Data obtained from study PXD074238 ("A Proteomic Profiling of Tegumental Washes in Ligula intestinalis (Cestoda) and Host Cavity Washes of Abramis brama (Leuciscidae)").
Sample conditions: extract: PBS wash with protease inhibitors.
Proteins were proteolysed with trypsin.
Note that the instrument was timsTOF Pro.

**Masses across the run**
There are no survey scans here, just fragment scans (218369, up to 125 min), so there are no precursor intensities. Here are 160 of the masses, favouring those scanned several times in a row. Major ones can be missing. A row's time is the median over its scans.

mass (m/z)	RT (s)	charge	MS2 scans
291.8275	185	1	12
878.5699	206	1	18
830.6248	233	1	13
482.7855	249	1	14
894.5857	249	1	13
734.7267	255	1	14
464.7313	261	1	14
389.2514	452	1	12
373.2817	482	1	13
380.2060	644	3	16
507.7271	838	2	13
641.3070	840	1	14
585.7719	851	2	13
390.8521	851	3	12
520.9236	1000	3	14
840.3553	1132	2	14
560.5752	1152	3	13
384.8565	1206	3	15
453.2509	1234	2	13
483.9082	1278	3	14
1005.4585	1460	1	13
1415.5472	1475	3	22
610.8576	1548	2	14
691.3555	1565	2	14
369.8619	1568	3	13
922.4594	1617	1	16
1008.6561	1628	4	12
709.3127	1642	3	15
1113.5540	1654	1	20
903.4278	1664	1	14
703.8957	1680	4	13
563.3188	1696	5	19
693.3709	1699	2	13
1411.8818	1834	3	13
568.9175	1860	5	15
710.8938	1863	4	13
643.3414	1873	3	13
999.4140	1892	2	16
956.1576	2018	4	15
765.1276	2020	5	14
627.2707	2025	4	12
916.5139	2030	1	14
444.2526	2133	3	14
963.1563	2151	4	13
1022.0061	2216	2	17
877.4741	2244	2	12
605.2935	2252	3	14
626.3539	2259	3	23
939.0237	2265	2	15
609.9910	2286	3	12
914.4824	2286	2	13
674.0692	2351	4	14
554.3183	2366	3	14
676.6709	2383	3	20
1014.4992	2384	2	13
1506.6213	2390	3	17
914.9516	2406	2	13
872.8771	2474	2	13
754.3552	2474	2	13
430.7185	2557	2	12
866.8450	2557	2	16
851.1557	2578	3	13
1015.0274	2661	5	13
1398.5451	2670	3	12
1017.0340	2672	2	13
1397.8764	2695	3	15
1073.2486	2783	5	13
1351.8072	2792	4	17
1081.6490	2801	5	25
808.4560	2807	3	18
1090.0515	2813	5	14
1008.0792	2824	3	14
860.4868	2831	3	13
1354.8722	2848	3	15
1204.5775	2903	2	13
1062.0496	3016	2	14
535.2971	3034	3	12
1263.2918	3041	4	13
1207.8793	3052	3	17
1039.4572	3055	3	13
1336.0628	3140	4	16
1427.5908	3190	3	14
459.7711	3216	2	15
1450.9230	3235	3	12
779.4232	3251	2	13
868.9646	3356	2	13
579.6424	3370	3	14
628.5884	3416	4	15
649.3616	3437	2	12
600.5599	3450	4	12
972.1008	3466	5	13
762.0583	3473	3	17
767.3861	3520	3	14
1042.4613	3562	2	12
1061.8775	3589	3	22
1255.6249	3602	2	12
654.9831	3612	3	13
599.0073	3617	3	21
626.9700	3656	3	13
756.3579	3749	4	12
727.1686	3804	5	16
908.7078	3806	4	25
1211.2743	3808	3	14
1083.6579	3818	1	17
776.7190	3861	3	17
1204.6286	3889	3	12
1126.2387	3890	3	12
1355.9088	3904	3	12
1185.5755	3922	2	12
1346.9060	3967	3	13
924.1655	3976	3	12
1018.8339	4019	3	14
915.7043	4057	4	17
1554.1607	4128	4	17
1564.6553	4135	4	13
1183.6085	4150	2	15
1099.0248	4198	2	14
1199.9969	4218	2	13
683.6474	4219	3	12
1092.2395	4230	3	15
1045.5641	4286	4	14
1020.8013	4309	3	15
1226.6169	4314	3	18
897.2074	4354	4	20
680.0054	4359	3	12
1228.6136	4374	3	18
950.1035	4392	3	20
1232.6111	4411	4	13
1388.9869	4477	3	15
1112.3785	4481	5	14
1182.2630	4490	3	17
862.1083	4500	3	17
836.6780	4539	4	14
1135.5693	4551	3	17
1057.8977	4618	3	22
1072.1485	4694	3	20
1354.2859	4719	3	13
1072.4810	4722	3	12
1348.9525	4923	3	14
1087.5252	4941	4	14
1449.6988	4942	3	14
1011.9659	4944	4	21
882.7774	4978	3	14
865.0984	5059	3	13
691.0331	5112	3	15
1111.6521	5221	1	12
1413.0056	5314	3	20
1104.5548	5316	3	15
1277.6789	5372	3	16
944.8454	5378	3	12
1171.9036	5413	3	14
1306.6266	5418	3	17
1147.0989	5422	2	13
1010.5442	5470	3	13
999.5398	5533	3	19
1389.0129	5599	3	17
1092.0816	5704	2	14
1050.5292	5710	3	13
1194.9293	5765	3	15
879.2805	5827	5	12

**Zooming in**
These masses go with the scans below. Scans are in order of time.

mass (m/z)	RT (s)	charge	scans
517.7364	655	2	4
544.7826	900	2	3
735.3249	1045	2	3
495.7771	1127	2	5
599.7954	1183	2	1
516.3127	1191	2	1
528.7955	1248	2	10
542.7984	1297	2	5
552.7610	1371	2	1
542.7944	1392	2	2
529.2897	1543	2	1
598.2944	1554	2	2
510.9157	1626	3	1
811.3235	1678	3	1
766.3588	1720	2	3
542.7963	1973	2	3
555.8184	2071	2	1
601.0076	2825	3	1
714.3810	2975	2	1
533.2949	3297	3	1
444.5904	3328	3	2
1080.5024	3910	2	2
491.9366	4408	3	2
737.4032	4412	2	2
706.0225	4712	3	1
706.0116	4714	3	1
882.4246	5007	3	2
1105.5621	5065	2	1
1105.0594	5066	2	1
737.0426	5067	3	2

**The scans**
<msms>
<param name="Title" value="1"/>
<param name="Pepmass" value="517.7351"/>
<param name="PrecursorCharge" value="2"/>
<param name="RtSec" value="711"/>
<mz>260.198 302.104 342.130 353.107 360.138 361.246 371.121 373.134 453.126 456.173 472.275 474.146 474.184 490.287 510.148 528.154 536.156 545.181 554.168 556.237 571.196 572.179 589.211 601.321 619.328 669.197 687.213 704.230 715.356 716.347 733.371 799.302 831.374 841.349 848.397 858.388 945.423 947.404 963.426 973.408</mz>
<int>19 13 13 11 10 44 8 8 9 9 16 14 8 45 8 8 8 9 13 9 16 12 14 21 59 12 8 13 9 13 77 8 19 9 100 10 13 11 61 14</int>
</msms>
Ion assignments:
260.198 y2
342.130 int EET-18
360.138 int EET
361.246 y3
373.134 int NEE
472.275 y4-18
474.146 int DDNE
474.184 int NEET
490.287 y4
528.154 b5-17
545.181 b5
601.321 y5-18
619.328 y5
715.356 y6-18
716.347 y6-17
733.371 y6
831.374 y7-17
848.397 y7
945.423 y8-18
963.426 y8
ID: ADDNEETIK
Estimated probability: 0.99

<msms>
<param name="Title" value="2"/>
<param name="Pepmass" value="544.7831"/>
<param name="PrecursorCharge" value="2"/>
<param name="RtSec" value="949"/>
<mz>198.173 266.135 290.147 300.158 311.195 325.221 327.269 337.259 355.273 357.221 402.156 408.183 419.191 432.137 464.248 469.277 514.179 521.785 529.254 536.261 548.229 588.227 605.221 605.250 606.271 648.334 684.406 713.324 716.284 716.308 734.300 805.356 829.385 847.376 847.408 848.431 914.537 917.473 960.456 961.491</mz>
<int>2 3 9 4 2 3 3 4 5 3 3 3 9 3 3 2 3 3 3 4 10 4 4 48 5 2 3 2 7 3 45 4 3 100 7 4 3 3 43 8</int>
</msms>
Ion assignments:
290.147 y2
337.259 b3-18
355.273 b3
402.156 y3-17
419.191 y3
536.261 p-17^2
548.229 y4
588.227 y5-17
605.250 y5
716.284 y6-18
734.300 y6
847.376 y7
960.456 y8
ID: KLLEGEEDR
Estimated probability: 0.99

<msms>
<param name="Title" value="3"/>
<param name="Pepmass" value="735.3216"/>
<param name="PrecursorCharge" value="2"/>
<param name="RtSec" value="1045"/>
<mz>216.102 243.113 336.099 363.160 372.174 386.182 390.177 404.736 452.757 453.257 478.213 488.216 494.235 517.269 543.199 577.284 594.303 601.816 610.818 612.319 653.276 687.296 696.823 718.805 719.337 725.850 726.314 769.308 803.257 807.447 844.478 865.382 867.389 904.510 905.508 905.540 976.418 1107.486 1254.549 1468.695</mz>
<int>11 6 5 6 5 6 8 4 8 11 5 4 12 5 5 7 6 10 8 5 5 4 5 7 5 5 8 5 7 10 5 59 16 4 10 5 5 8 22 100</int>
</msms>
Ion assignments:
216.102 b2
363.160 b3
390.177 int QFGG
488.216 y9-18^2
726.314 p-18^2
865.382 y8
976.418 y9-17
1107.486 y11
1254.549 y12
ID: SQFGGQPC[+57.0215]TGSSTR
Estimated probability: 0.60
Next best: another sequence or form, 0.40

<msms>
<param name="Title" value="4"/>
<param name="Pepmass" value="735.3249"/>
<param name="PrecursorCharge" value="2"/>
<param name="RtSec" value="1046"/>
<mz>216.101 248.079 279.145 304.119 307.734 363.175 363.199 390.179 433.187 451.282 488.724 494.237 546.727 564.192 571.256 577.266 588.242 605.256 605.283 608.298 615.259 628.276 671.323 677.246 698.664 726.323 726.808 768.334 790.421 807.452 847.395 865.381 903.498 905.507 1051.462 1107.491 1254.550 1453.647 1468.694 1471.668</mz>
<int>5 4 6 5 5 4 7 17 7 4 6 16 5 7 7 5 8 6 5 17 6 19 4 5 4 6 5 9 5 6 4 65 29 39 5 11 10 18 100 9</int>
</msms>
Ion assignments:
216.101 b2
363.199 y3
390.179 int QFGG
433.187 y8^2
588.242 b6-17
608.298 y6
726.323 p-18^2
726.808 p-17^2
768.334 y7
865.381 y8
1107.491 y11
1254.550 y12
ID: SQFGGQPC[+57.0215]TGSSTR
Estimated probability: 0.90

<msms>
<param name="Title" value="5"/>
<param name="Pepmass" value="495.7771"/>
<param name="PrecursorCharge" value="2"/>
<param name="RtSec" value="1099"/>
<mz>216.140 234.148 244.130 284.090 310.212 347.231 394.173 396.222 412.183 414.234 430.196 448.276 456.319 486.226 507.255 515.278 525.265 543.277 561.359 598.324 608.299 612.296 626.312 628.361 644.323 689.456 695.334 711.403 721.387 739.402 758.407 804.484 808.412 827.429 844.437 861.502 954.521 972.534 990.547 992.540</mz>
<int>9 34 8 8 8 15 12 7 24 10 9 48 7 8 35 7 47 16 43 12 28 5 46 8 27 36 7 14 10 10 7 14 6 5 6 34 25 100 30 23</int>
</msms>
Ion assignments:
234.148 y2
244.130 int DK
284.090 b3-18
347.231 y3
412.183 b4-18
414.234 int GDKL
430.196 b4
448.276 y4
456.319 int KLTL
525.265 b5-18
543.277 b5
561.359 y5
626.312 b6-18
644.323 b6
689.456 y6
739.402 b7-18
804.484 y7
844.437 b8
861.502 y8
990.547 p
ID: EGDKLTLSK
Estimated probability: 0.99

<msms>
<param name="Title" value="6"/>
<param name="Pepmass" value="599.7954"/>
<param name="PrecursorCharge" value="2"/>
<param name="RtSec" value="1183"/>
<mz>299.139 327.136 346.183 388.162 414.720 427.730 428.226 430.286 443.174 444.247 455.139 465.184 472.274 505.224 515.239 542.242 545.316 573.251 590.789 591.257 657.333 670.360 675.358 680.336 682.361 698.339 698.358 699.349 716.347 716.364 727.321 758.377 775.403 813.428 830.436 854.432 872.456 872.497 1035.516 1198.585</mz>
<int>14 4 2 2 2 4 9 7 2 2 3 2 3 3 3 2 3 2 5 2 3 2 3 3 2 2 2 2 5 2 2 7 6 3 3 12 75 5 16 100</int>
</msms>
Ion assignments:
299.139 a2
327.136 b2
427.730 y7-18^2
430.286 y3
443.174 int PTED
542.242 int PTEDV
545.316 y4
590.789 p-18^2
657.333 y5-17
758.377 y6-17
775.403 y6
872.456 y7
1035.516 y8
1198.585 p
ID: YYPTEDVRR
Estimated probability: 0.98

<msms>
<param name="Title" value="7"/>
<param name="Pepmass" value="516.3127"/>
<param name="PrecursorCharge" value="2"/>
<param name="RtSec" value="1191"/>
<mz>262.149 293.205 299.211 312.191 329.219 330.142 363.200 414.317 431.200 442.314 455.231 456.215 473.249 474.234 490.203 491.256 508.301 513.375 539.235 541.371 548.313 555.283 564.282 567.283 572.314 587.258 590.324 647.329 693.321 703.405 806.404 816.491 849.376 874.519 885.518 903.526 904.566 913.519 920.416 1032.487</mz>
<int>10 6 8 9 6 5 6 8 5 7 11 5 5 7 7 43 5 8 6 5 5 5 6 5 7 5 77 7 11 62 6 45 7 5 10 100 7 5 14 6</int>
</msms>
Ion assignments:
262.149 y2
312.191 b3-17
329.219 b3
363.200 y3
473.249 y4-18
474.234 y4-17
491.256 y4
513.375 a5
541.371 b5
572.314 y5-18
590.324 y5
703.405 y6
816.491 y7
885.518 y8-18
903.526 y8
ID: KSLLVQTSR
Estimated probability: 0.99

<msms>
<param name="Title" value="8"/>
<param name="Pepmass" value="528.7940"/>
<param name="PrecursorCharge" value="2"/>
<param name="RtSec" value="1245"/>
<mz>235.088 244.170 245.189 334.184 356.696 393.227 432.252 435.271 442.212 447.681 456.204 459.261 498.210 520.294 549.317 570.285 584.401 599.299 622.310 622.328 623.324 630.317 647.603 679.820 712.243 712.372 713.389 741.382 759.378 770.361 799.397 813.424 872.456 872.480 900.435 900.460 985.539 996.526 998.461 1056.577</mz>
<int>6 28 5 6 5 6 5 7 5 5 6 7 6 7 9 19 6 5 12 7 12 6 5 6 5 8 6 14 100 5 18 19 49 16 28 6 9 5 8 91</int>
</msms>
Ion assignments:
244.170 y2
356.696 b6^2
435.271 b4
549.317 b5
622.328 y5
712.372 b6
741.382 y6-18
759.378 y6
813.424 b7
872.456 y7
985.539 y8
1056.577 p
ID: AIIHNYTPK
Estimated probability: 0.99

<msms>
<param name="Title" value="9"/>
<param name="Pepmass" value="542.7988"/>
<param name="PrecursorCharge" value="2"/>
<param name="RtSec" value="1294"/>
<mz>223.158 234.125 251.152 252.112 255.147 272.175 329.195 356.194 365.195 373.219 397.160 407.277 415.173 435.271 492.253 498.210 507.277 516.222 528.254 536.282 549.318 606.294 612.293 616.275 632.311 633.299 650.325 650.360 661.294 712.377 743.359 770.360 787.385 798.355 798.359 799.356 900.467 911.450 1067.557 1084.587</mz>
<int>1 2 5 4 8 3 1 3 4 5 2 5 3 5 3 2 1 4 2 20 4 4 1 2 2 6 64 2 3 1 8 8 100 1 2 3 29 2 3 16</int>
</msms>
Relative to scan 8, this peptide measures about 28.01 Da heavier. The peaks in common include that scan's b4, b5 and b6. Shifted by that mass: that scan's y5 to 650.325, y6 to 787.385, y7 to 900.467.
Ion assignments:
223.158 int IH-28
251.152 int IH
252.112 int HN
365.195 int IHN
373.219 y3
415.173 int HNY
435.271 b4
507.277 y8^2
536.282 y4
549.318 b5
632.311 y5-18
633.299 y5-17
650.325 y5
712.377 b6
770.360 y6-17
787.385 y6
900.467 y7
1084.587 p
ID: AIIHNYT[+27.9949]PK
Estimated probability: 0.85
Next best: another sequence or form, 0.15

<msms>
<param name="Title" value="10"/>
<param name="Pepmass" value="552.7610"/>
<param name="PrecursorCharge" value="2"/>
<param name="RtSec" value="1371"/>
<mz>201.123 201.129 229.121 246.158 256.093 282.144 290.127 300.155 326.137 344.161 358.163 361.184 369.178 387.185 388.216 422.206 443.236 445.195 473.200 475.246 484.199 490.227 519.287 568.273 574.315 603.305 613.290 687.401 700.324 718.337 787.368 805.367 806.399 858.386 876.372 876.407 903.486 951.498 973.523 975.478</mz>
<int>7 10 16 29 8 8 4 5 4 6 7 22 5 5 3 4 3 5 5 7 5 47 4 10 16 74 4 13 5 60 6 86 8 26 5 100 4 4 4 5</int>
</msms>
Ion assignments:
201.123 a2
229.121 b2
246.158 y2
282.144 b3-18
300.155 b3
344.161 y3-17
358.163 int DLE
361.184 y3
369.178 b4-18
387.185 b4
445.195 int SDLE
473.200 y4-17
484.199 b5-18
490.227 y4
603.305 y5
700.324 y6-18
718.337 y6
787.368 y7-18
805.367 y7
858.386 y8-18
876.407 y8
975.478 y9
ID: EVASDLEDAR
Estimated probability: 0.99

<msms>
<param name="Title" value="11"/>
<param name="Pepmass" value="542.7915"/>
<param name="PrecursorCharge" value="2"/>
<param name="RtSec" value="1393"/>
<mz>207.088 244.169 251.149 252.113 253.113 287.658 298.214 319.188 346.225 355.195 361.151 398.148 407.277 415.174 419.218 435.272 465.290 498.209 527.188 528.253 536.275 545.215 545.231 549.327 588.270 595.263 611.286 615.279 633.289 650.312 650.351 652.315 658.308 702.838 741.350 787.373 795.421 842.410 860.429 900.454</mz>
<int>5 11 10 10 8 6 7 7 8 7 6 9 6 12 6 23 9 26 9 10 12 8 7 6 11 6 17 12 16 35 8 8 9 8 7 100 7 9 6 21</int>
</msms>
The same precursor as scan 9, but 2 min later. Shared peaks include that scan's b4, y4, y5, y6 and y7.
Ion assignments:
244.169 y2
251.149 int IH
298.214 b3
355.195 y3-18
407.277 a4
415.174 int HNY
435.272 b4
536.275 y4
633.289 y5-17
650.312 y5
787.373 y6
900.454 y7
ID: AIIHNYT[+27.9949]PK
Estimated probability: 0.85
Next best: another sequence or form, 0.15

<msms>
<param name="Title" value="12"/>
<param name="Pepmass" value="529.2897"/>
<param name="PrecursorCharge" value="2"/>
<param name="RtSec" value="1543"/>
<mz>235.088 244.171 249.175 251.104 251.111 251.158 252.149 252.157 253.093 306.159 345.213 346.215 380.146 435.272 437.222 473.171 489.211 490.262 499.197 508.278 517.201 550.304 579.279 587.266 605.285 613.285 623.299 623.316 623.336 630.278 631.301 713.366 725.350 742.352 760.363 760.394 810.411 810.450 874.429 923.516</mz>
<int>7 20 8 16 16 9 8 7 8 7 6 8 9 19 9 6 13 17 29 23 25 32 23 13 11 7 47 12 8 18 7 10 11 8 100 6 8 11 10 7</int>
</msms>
Compared with scan 8, this peptide measures about 0.99 Da heavier. Shared peaks include scan 8's b4. Moved by the same mass: scan 8's b5 to 550.304, b6 to 713.366, y6 to 760.363.
Ion assignments:
253.093 int HN[+0.9840]
345.213 y3
380.146 int N[+0.9840]YT
435.272 b4
437.222 y7^2
490.262 y4-18
508.278 y4
517.201 int HN[+0.9840]YT
550.304 b5
605.285 y5-18
623.299 y5
713.366 b6
742.352 y6-18
760.363 y6
ID: AIIHN[+0.9840]YTPK
Estimated probability: 0.99

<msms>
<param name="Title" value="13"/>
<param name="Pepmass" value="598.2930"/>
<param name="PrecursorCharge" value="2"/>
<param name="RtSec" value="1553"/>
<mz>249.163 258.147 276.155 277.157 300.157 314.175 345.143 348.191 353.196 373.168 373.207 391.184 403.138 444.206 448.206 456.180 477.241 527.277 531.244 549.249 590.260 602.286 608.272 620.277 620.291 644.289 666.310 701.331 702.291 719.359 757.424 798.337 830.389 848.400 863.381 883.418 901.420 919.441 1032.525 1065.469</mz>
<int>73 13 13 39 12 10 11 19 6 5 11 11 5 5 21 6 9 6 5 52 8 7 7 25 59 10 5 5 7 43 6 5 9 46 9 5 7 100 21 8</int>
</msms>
Ion assignments:
249.163 a2
258.147 y2-18
276.155 y2
277.157 b2
300.157 int AEV
345.143 int ATGD
348.191 b3
373.168 y3-18
391.184 y3
448.206 y4
477.241 b4
531.244 y5-18
549.249 y5
602.286 y6-18
620.291 y6
719.359 y7
830.389 y8-18
848.400 y8
901.420 y9-18
919.441 y9
1032.525 y10
ID: YLAEVATGDEK
Estimated probability: 0.99

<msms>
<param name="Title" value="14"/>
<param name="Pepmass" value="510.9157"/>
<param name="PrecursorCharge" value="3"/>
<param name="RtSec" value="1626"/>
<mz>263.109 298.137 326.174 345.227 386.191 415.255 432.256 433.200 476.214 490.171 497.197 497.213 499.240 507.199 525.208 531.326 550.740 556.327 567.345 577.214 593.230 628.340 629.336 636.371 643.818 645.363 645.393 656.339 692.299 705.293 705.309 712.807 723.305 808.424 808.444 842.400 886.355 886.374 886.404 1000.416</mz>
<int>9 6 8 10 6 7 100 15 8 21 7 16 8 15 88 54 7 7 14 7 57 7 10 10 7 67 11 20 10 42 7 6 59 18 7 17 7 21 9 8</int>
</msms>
Ion assignments:
263.109 b5^2
345.227 y3
432.256 y4
476.214 int PTYN
497.213 a5
507.199 b5-18
525.208 b5
531.326 y5
628.340 y6-17
645.363 y6
705.293 b7-18
723.305 b7
808.424 y7
886.374 b8
1000.416 b9
ID: SHNGEPTYNVSIGR
Estimated probability: 0.90

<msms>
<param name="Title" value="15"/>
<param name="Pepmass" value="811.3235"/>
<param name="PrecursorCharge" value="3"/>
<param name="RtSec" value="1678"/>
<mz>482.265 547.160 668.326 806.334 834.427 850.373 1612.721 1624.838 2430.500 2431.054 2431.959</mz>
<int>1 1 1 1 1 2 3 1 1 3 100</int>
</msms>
Ion assignments:
547.160 b4
834.427 y8
850.373 y15^2
1612.721 y14
2431.959 p
ID: C[+39.9949]C[+57.0215]KDDASPDC[+57.0215]YDKGATEISEK
Estimated probability: 0.40
Next best: another sequence or form, 0.60

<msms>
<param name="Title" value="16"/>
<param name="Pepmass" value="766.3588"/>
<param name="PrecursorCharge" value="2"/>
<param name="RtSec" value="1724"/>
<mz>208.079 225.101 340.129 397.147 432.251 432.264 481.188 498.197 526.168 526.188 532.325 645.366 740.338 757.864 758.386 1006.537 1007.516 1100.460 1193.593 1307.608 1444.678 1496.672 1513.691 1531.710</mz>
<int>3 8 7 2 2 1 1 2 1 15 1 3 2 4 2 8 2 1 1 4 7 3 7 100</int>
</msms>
Compared with scan 14, this peptide measures about 0.98 Da heavier. Shared peaks include scan 14's y4 and y6. Moved by the same mass: that scan's b5 to 526.188.
Ion assignments:
225.101 b2
340.129 b3
397.147 b4
432.251 y4
526.188 b5
645.366 y6
1006.537 y9
1100.460 b10
1307.608 y12
1444.678 y13
1531.710 p
ID: SHN[+0.9840]GEPTYNVSIGR
Estimated probability: 0.98

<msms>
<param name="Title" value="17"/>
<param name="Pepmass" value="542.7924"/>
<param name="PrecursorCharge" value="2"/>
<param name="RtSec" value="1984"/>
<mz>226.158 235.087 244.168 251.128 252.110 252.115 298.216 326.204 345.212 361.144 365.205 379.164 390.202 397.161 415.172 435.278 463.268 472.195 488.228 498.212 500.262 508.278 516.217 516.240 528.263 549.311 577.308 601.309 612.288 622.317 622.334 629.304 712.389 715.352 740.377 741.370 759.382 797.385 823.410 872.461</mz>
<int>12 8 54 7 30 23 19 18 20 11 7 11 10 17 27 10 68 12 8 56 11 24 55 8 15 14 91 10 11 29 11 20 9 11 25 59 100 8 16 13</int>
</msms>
Against scan 8, this peptide measures about 28.00 Da heavier. Shared peaks include scan 8's y2, y5, y6 and y7. Moved by the same mass: that scan's b4 to 463.268, b5 to 577.308, b6 to 740.377.
Ion assignments:
244.168 y2
252.110 int HN
298.216 a3
326.204 b3
345.212 y3
379.164 int NYT
415.172 int HNY
463.268 b4
508.278 y4
516.217 int HNYT
549.311 a5
577.308 b5
622.317 y5
740.377 b6
741.370 y6-18
759.382 y6
823.410 b7-18
872.461 y7
ID: [+27.9949]-AIIHNYTPK
Estimated probability: 0.90

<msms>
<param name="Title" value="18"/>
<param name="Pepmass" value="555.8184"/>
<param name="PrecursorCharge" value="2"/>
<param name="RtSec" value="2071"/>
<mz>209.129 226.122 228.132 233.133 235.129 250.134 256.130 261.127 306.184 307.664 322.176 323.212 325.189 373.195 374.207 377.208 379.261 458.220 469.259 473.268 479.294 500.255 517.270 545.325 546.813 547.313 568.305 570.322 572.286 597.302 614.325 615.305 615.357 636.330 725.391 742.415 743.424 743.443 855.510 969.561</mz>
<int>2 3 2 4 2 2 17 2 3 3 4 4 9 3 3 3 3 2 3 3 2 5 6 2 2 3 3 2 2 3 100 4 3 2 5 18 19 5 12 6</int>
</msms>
Ion assignments:
228.132 a2
250.134 y4-18^2
256.130 b2
307.664 y5^2
325.189 int PQV
479.294 b4-18
500.255 y4-17
517.270 y4
546.813 p-18^2
547.313 p-17^2
597.302 y5-17
614.325 y5
725.391 y6-17
742.415 y6
855.510 y7
969.561 y8
ID: [+27.9949]-INIKPQVDR
Estimated probability: 0.85
Next best: another sequence or form, 0.15

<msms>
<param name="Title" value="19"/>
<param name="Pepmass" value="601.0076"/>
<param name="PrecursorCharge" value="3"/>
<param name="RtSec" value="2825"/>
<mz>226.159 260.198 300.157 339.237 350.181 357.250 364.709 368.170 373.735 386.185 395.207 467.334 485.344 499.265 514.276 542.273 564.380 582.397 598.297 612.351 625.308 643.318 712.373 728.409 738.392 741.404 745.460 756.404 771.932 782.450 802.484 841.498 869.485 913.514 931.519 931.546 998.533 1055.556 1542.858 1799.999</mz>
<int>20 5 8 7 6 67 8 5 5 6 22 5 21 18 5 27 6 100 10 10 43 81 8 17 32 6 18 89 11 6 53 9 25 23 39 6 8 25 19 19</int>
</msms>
Ion assignments:
260.198 y2
300.157 int LEG
339.237 y3-18
357.250 y3
467.334 y4-18
485.344 y4
582.397 y5
745.460 y6
802.484 y7
913.514 y8-18
931.519 y8
ID: VGKPHTHLEGYPKPLK
Estimated probability: 0.90

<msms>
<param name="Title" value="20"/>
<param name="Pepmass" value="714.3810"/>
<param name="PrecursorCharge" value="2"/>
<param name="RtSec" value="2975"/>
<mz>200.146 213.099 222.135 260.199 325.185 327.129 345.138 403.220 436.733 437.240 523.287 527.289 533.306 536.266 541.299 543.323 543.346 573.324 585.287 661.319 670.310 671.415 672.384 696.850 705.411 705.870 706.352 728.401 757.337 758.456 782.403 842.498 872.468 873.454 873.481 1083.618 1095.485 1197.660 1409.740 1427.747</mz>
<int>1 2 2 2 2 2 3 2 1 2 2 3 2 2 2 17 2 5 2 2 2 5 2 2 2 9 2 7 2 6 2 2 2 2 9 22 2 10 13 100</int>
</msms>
Ion assignments:
325.185 int NPI
327.129 b3-18
345.138 b3
437.240 y8^2
533.306 y10-18^2
541.299 int PIDSK
543.323 y5
670.310 b6
671.415 y6
705.870 p-17^2
757.337 b7
758.456 y7
873.481 y8
1083.618 y10
1197.660 y11
1427.747 p
ID: ETNPIDSKPGTIR
Estimated probability: 0.99

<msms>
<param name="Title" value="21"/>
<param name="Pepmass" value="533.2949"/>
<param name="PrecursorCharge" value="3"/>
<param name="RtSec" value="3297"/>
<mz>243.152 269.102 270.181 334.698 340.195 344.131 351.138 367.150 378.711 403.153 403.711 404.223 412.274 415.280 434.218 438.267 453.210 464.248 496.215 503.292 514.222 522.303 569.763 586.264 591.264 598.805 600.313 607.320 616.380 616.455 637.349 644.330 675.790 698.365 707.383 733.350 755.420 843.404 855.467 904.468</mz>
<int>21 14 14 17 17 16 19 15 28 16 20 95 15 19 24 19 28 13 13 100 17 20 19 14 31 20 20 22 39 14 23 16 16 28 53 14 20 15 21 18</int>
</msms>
Ion assignments:
404.223 y4
503.292 y5
522.303 b5
598.805 y11-17^2
607.320 y11^2
616.380 y6
707.383 b7
755.420 y14-17^2
ID: ASLIHNAFQLVTAGR
Estimated probability: 0.90

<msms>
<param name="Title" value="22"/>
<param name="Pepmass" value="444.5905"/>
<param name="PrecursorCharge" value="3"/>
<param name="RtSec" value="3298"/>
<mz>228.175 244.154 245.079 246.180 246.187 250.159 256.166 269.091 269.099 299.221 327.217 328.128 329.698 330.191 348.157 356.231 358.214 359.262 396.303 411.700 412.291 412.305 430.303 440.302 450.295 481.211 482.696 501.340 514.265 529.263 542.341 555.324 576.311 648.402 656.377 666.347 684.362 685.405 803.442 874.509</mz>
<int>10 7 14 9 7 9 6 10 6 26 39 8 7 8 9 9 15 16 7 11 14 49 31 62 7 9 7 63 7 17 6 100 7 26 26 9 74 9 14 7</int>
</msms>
Ion assignments: none made
ID: not identified

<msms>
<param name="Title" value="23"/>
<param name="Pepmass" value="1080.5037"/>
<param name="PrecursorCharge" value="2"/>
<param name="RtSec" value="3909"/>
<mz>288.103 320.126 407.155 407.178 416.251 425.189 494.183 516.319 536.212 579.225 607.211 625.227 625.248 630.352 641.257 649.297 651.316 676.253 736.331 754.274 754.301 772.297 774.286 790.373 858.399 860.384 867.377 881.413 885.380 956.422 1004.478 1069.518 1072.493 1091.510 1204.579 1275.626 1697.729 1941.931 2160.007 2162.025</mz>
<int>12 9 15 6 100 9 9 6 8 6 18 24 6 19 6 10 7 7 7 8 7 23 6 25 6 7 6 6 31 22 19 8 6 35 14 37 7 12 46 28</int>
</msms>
Ion assignments:
288.103 b3-18
320.126 int FGD
407.155 int SFGD
416.251 y4
607.211 b6-18
625.227 b6
630.352 y6
754.274 b7-18
772.297 b7
790.373 y7
867.377 b8-18
885.380 b8
956.422 b9
1004.478 y9
1069.518 b10
1091.510 y10
1204.579 y11
1275.626 y12
1941.931 y18
2160.007 p
ID: MSSFGDFIALSDVC[+57.0215]DVPTAK
Estimated probability: 0.99

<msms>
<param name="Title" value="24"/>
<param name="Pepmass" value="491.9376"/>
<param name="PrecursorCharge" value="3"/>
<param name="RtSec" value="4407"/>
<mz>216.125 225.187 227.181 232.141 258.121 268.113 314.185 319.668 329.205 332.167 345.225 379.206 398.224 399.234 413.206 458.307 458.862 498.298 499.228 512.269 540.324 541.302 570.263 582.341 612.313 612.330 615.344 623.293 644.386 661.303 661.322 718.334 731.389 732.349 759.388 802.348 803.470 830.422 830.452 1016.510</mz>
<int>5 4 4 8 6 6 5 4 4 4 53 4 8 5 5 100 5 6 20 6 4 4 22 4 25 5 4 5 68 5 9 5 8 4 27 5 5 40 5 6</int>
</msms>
Ion assignments:
232.141 y2
314.185 y5-17^2
345.225 y3
398.224 b3
458.307 y4
499.228 int FHVD
612.313 b5
644.386 y5
731.389 a6
759.388 b6
830.422 b7
1016.510 b8
ID: LFHVDFAWILGR
Estimated probability: 0.99

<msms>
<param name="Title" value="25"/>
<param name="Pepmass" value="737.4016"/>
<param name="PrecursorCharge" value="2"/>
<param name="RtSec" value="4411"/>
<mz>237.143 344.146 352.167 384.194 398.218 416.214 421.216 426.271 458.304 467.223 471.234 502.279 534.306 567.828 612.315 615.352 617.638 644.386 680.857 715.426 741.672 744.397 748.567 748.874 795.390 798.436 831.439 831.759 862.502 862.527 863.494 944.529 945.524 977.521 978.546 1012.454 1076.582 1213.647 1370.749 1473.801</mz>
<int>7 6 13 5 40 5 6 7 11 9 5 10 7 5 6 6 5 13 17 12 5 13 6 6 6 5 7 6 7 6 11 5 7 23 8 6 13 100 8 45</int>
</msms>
The same neutral mass as scan 24, at another charge and at about the same time. The peaks in common include scan 24's b3, b5, y4 and y5.
Ion assignments:
398.218 b3
458.304 y4
612.315 b5
644.386 y5
680.857 y11^2
715.426 y6
862.502 y7
977.521 y8
1076.582 y9
1213.647 y10
1473.801 p
ID: LFHVDFAWILGR
Estimated probability: 0.99

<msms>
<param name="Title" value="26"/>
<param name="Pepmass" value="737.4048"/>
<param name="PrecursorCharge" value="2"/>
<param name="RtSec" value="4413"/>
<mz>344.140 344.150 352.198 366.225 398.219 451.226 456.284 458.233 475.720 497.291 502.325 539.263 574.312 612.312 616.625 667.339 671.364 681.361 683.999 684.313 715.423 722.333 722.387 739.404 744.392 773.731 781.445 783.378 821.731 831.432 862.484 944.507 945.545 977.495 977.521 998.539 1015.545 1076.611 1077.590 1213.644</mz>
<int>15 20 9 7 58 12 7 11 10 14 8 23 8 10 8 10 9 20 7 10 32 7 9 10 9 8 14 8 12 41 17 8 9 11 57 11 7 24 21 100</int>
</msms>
The same precursor as scan 25 and at about the same time. Shared peaks include scan 25's b3, b5, y6, y7, y8 and y10.
Ion assignments:
398.219 b3
497.291 b4
612.312 b5
715.423 y6
862.484 y7
977.521 y8
1213.644 y10
ID: LFHVDFAWILGR
Estimated probability: 0.90

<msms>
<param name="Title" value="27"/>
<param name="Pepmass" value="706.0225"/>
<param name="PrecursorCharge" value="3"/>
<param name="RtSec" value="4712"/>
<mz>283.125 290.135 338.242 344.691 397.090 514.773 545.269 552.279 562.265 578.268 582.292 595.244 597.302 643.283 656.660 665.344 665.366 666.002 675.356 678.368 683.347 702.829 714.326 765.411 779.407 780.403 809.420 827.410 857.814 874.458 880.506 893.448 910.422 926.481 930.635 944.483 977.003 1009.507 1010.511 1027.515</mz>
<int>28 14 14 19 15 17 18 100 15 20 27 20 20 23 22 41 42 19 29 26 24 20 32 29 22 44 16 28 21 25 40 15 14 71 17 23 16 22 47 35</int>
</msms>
Ion assignments:
545.269 y8^2
552.279 y4
643.283 b5
665.366 y5
714.326 b6
779.407 y6
827.410 b7
926.481 b8
1009.507 b9-18
1010.511 b9-17
1027.515 b9
ID: NDYIHALVTYFNIEFTR
Estimated probability: 0.99

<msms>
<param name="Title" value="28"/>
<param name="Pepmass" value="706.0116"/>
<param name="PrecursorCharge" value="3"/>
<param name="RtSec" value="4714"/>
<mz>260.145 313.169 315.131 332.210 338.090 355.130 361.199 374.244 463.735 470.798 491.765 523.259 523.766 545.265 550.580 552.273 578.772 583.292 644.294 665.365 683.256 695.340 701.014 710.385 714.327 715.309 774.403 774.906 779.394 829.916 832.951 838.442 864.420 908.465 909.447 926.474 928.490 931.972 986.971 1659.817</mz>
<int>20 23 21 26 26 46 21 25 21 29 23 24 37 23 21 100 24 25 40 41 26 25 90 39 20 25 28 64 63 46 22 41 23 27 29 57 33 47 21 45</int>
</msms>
Same precursor as scan 27 and at about the same time. Recurring here: scan 27's b6, b8, y4, y5, y6 and y8^2.
Ion assignments:
463.735 b8^2
545.265 y8^2
552.273 y4
665.365 y5
714.327 b6
779.394 y6
908.465 b8-18
909.447 b8-17
926.474 b8
ID: NDYIHALVTYFNIEFTR
Estimated probability: 0.90

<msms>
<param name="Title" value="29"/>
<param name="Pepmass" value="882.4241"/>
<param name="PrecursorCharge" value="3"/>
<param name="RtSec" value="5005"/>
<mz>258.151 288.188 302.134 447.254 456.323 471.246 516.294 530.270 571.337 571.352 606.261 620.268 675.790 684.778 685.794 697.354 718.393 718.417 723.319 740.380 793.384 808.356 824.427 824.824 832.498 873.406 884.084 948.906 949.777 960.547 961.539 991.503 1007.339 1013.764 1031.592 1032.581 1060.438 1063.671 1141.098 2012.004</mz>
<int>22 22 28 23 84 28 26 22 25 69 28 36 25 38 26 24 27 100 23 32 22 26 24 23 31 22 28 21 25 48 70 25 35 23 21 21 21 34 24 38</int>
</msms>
Ion assignments:
258.151 b3
456.323 y4
516.294 y9^2
571.352 y5
718.417 y6
960.547 y8
1031.592 y9
2012.004 y17-18
ID: TVGMVAGDEESYEVFAEIFDPVIK
Estimated probability: 0.60
Next best: another sequence or form, 0.40

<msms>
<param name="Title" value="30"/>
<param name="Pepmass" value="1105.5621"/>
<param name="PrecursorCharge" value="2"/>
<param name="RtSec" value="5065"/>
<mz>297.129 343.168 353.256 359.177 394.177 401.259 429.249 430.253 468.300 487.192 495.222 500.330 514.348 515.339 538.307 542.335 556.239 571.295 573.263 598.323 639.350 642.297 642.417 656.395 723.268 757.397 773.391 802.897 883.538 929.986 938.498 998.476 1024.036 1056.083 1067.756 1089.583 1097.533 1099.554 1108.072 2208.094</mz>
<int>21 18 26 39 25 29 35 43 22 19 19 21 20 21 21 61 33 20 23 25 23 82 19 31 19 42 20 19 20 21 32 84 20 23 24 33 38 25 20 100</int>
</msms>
Ion assignments:
359.177 int MLN
394.177 y3
401.259 a4
429.249 b4
495.222 y4
542.335 b5
639.350 b6-17
642.297 y5
998.476 y8
1097.533 y9
ID: LALMLNDVELVENIFTSC[+57.0215]K with an M+1 precursor
Estimated probability: 0.80
Next best: LALMLN[+0.9840]DVELVENIFTSC[+57.0215]K, 0.10
The 1 Da shift has two readings: isotope or deamidation.

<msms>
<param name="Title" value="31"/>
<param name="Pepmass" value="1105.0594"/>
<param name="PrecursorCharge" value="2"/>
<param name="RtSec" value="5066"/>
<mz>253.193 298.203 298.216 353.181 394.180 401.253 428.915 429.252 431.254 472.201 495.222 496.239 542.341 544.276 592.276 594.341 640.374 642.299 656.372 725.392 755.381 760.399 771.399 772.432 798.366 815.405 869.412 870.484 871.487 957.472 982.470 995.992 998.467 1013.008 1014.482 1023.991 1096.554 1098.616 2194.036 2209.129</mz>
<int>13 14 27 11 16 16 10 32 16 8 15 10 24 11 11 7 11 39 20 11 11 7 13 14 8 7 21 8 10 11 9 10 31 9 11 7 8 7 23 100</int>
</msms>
Ion assignments:
298.216 b3
394.180 y3
429.252 b4
495.222 y4
542.341 b5
642.299 y5
656.372 b6
755.381 y6
771.399 b7
869.412 y7
870.484 b8
998.467 y8
1013.008 y17^2
1096.554 p-17^2
2209.129 p
ID: LALMLNDVELVENIFTSC[+57.0215]K
Estimated probability: 0.99

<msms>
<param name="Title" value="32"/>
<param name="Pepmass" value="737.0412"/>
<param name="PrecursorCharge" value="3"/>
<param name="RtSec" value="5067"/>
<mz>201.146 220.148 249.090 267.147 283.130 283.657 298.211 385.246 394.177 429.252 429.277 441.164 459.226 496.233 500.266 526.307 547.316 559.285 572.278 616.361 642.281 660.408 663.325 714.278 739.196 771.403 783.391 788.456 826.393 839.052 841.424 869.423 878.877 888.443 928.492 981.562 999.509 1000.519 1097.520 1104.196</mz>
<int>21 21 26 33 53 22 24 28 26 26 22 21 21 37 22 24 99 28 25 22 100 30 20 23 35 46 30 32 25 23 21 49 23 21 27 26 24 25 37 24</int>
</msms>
Same neutral mass as scan 31, at another charge and at about the same time. Shared peaks include scan 31's b3, b4, b7, y3 and y7.
Ion assignments:
298.211 b3
394.177 y3
429.252 b4
642.281 y5
771.403 b7
869.423 y7
999.509 b9
1000.519 b9 13C
1097.520 y9
ID: LALMLNDVELVENIFTSC[+57.0215]K
Estimated probability: 0.90

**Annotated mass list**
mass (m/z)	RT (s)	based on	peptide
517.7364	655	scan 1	ADDNEETIK
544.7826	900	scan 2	KLLEGEEDR
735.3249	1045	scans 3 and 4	SQFGGQPC[+57.0215]TGSSTR
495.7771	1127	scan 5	EGDKLTLSK
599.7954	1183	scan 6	YYPTEDVRR
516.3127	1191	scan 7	KSLLVQTSR
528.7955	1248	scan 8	AIIHNYTPK
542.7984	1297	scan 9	AIIHNYT[+27.9949]PK
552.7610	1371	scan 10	EVASDLEDAR
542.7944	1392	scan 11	AIIHNYT[+27.9949]PK
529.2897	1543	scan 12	AIIHN[+0.9840]YTPK
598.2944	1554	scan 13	YLAEVATGDEK
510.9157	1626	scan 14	SHNGEPTYNVSIGR
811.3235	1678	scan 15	C[+39.9949]C[+57.0215]KDDASPDC[+57.0215]YDKGATEISEK (only a guess)
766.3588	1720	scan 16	SHN[+0.9840]GEPTYNVSIGR
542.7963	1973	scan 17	[+27.9949]-AIIHNYTPK
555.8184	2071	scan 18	[+27.9949]-INIKPQVDR
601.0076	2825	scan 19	VGKPHTHLEGYPKPLK
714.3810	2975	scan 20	ETNPIDSKPGTIR
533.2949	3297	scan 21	ASLIHNAFQLVTAGR
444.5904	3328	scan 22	unlabelled
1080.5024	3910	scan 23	MSSFGDFIALSDVC[+57.0215]DVPTAK
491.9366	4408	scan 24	LFHVDFAWILGR
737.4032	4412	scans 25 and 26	LFHVDFAWILGR
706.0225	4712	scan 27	NDYIHALVTYFNIEFTR
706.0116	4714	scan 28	NDYIHALVTYFNIEFTR
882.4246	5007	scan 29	TVGMVAGDEESYEVFAEIFDPVIK (uncertain)
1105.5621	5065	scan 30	LALMLNDVELVENIFTSC[+57.0215]K with an M+1 precursor (uncertain)
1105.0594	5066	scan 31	LALMLNDVELVENIFTSC[+57.0215]K
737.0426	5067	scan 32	LALMLNDVELVENIFTSC[+57.0215]K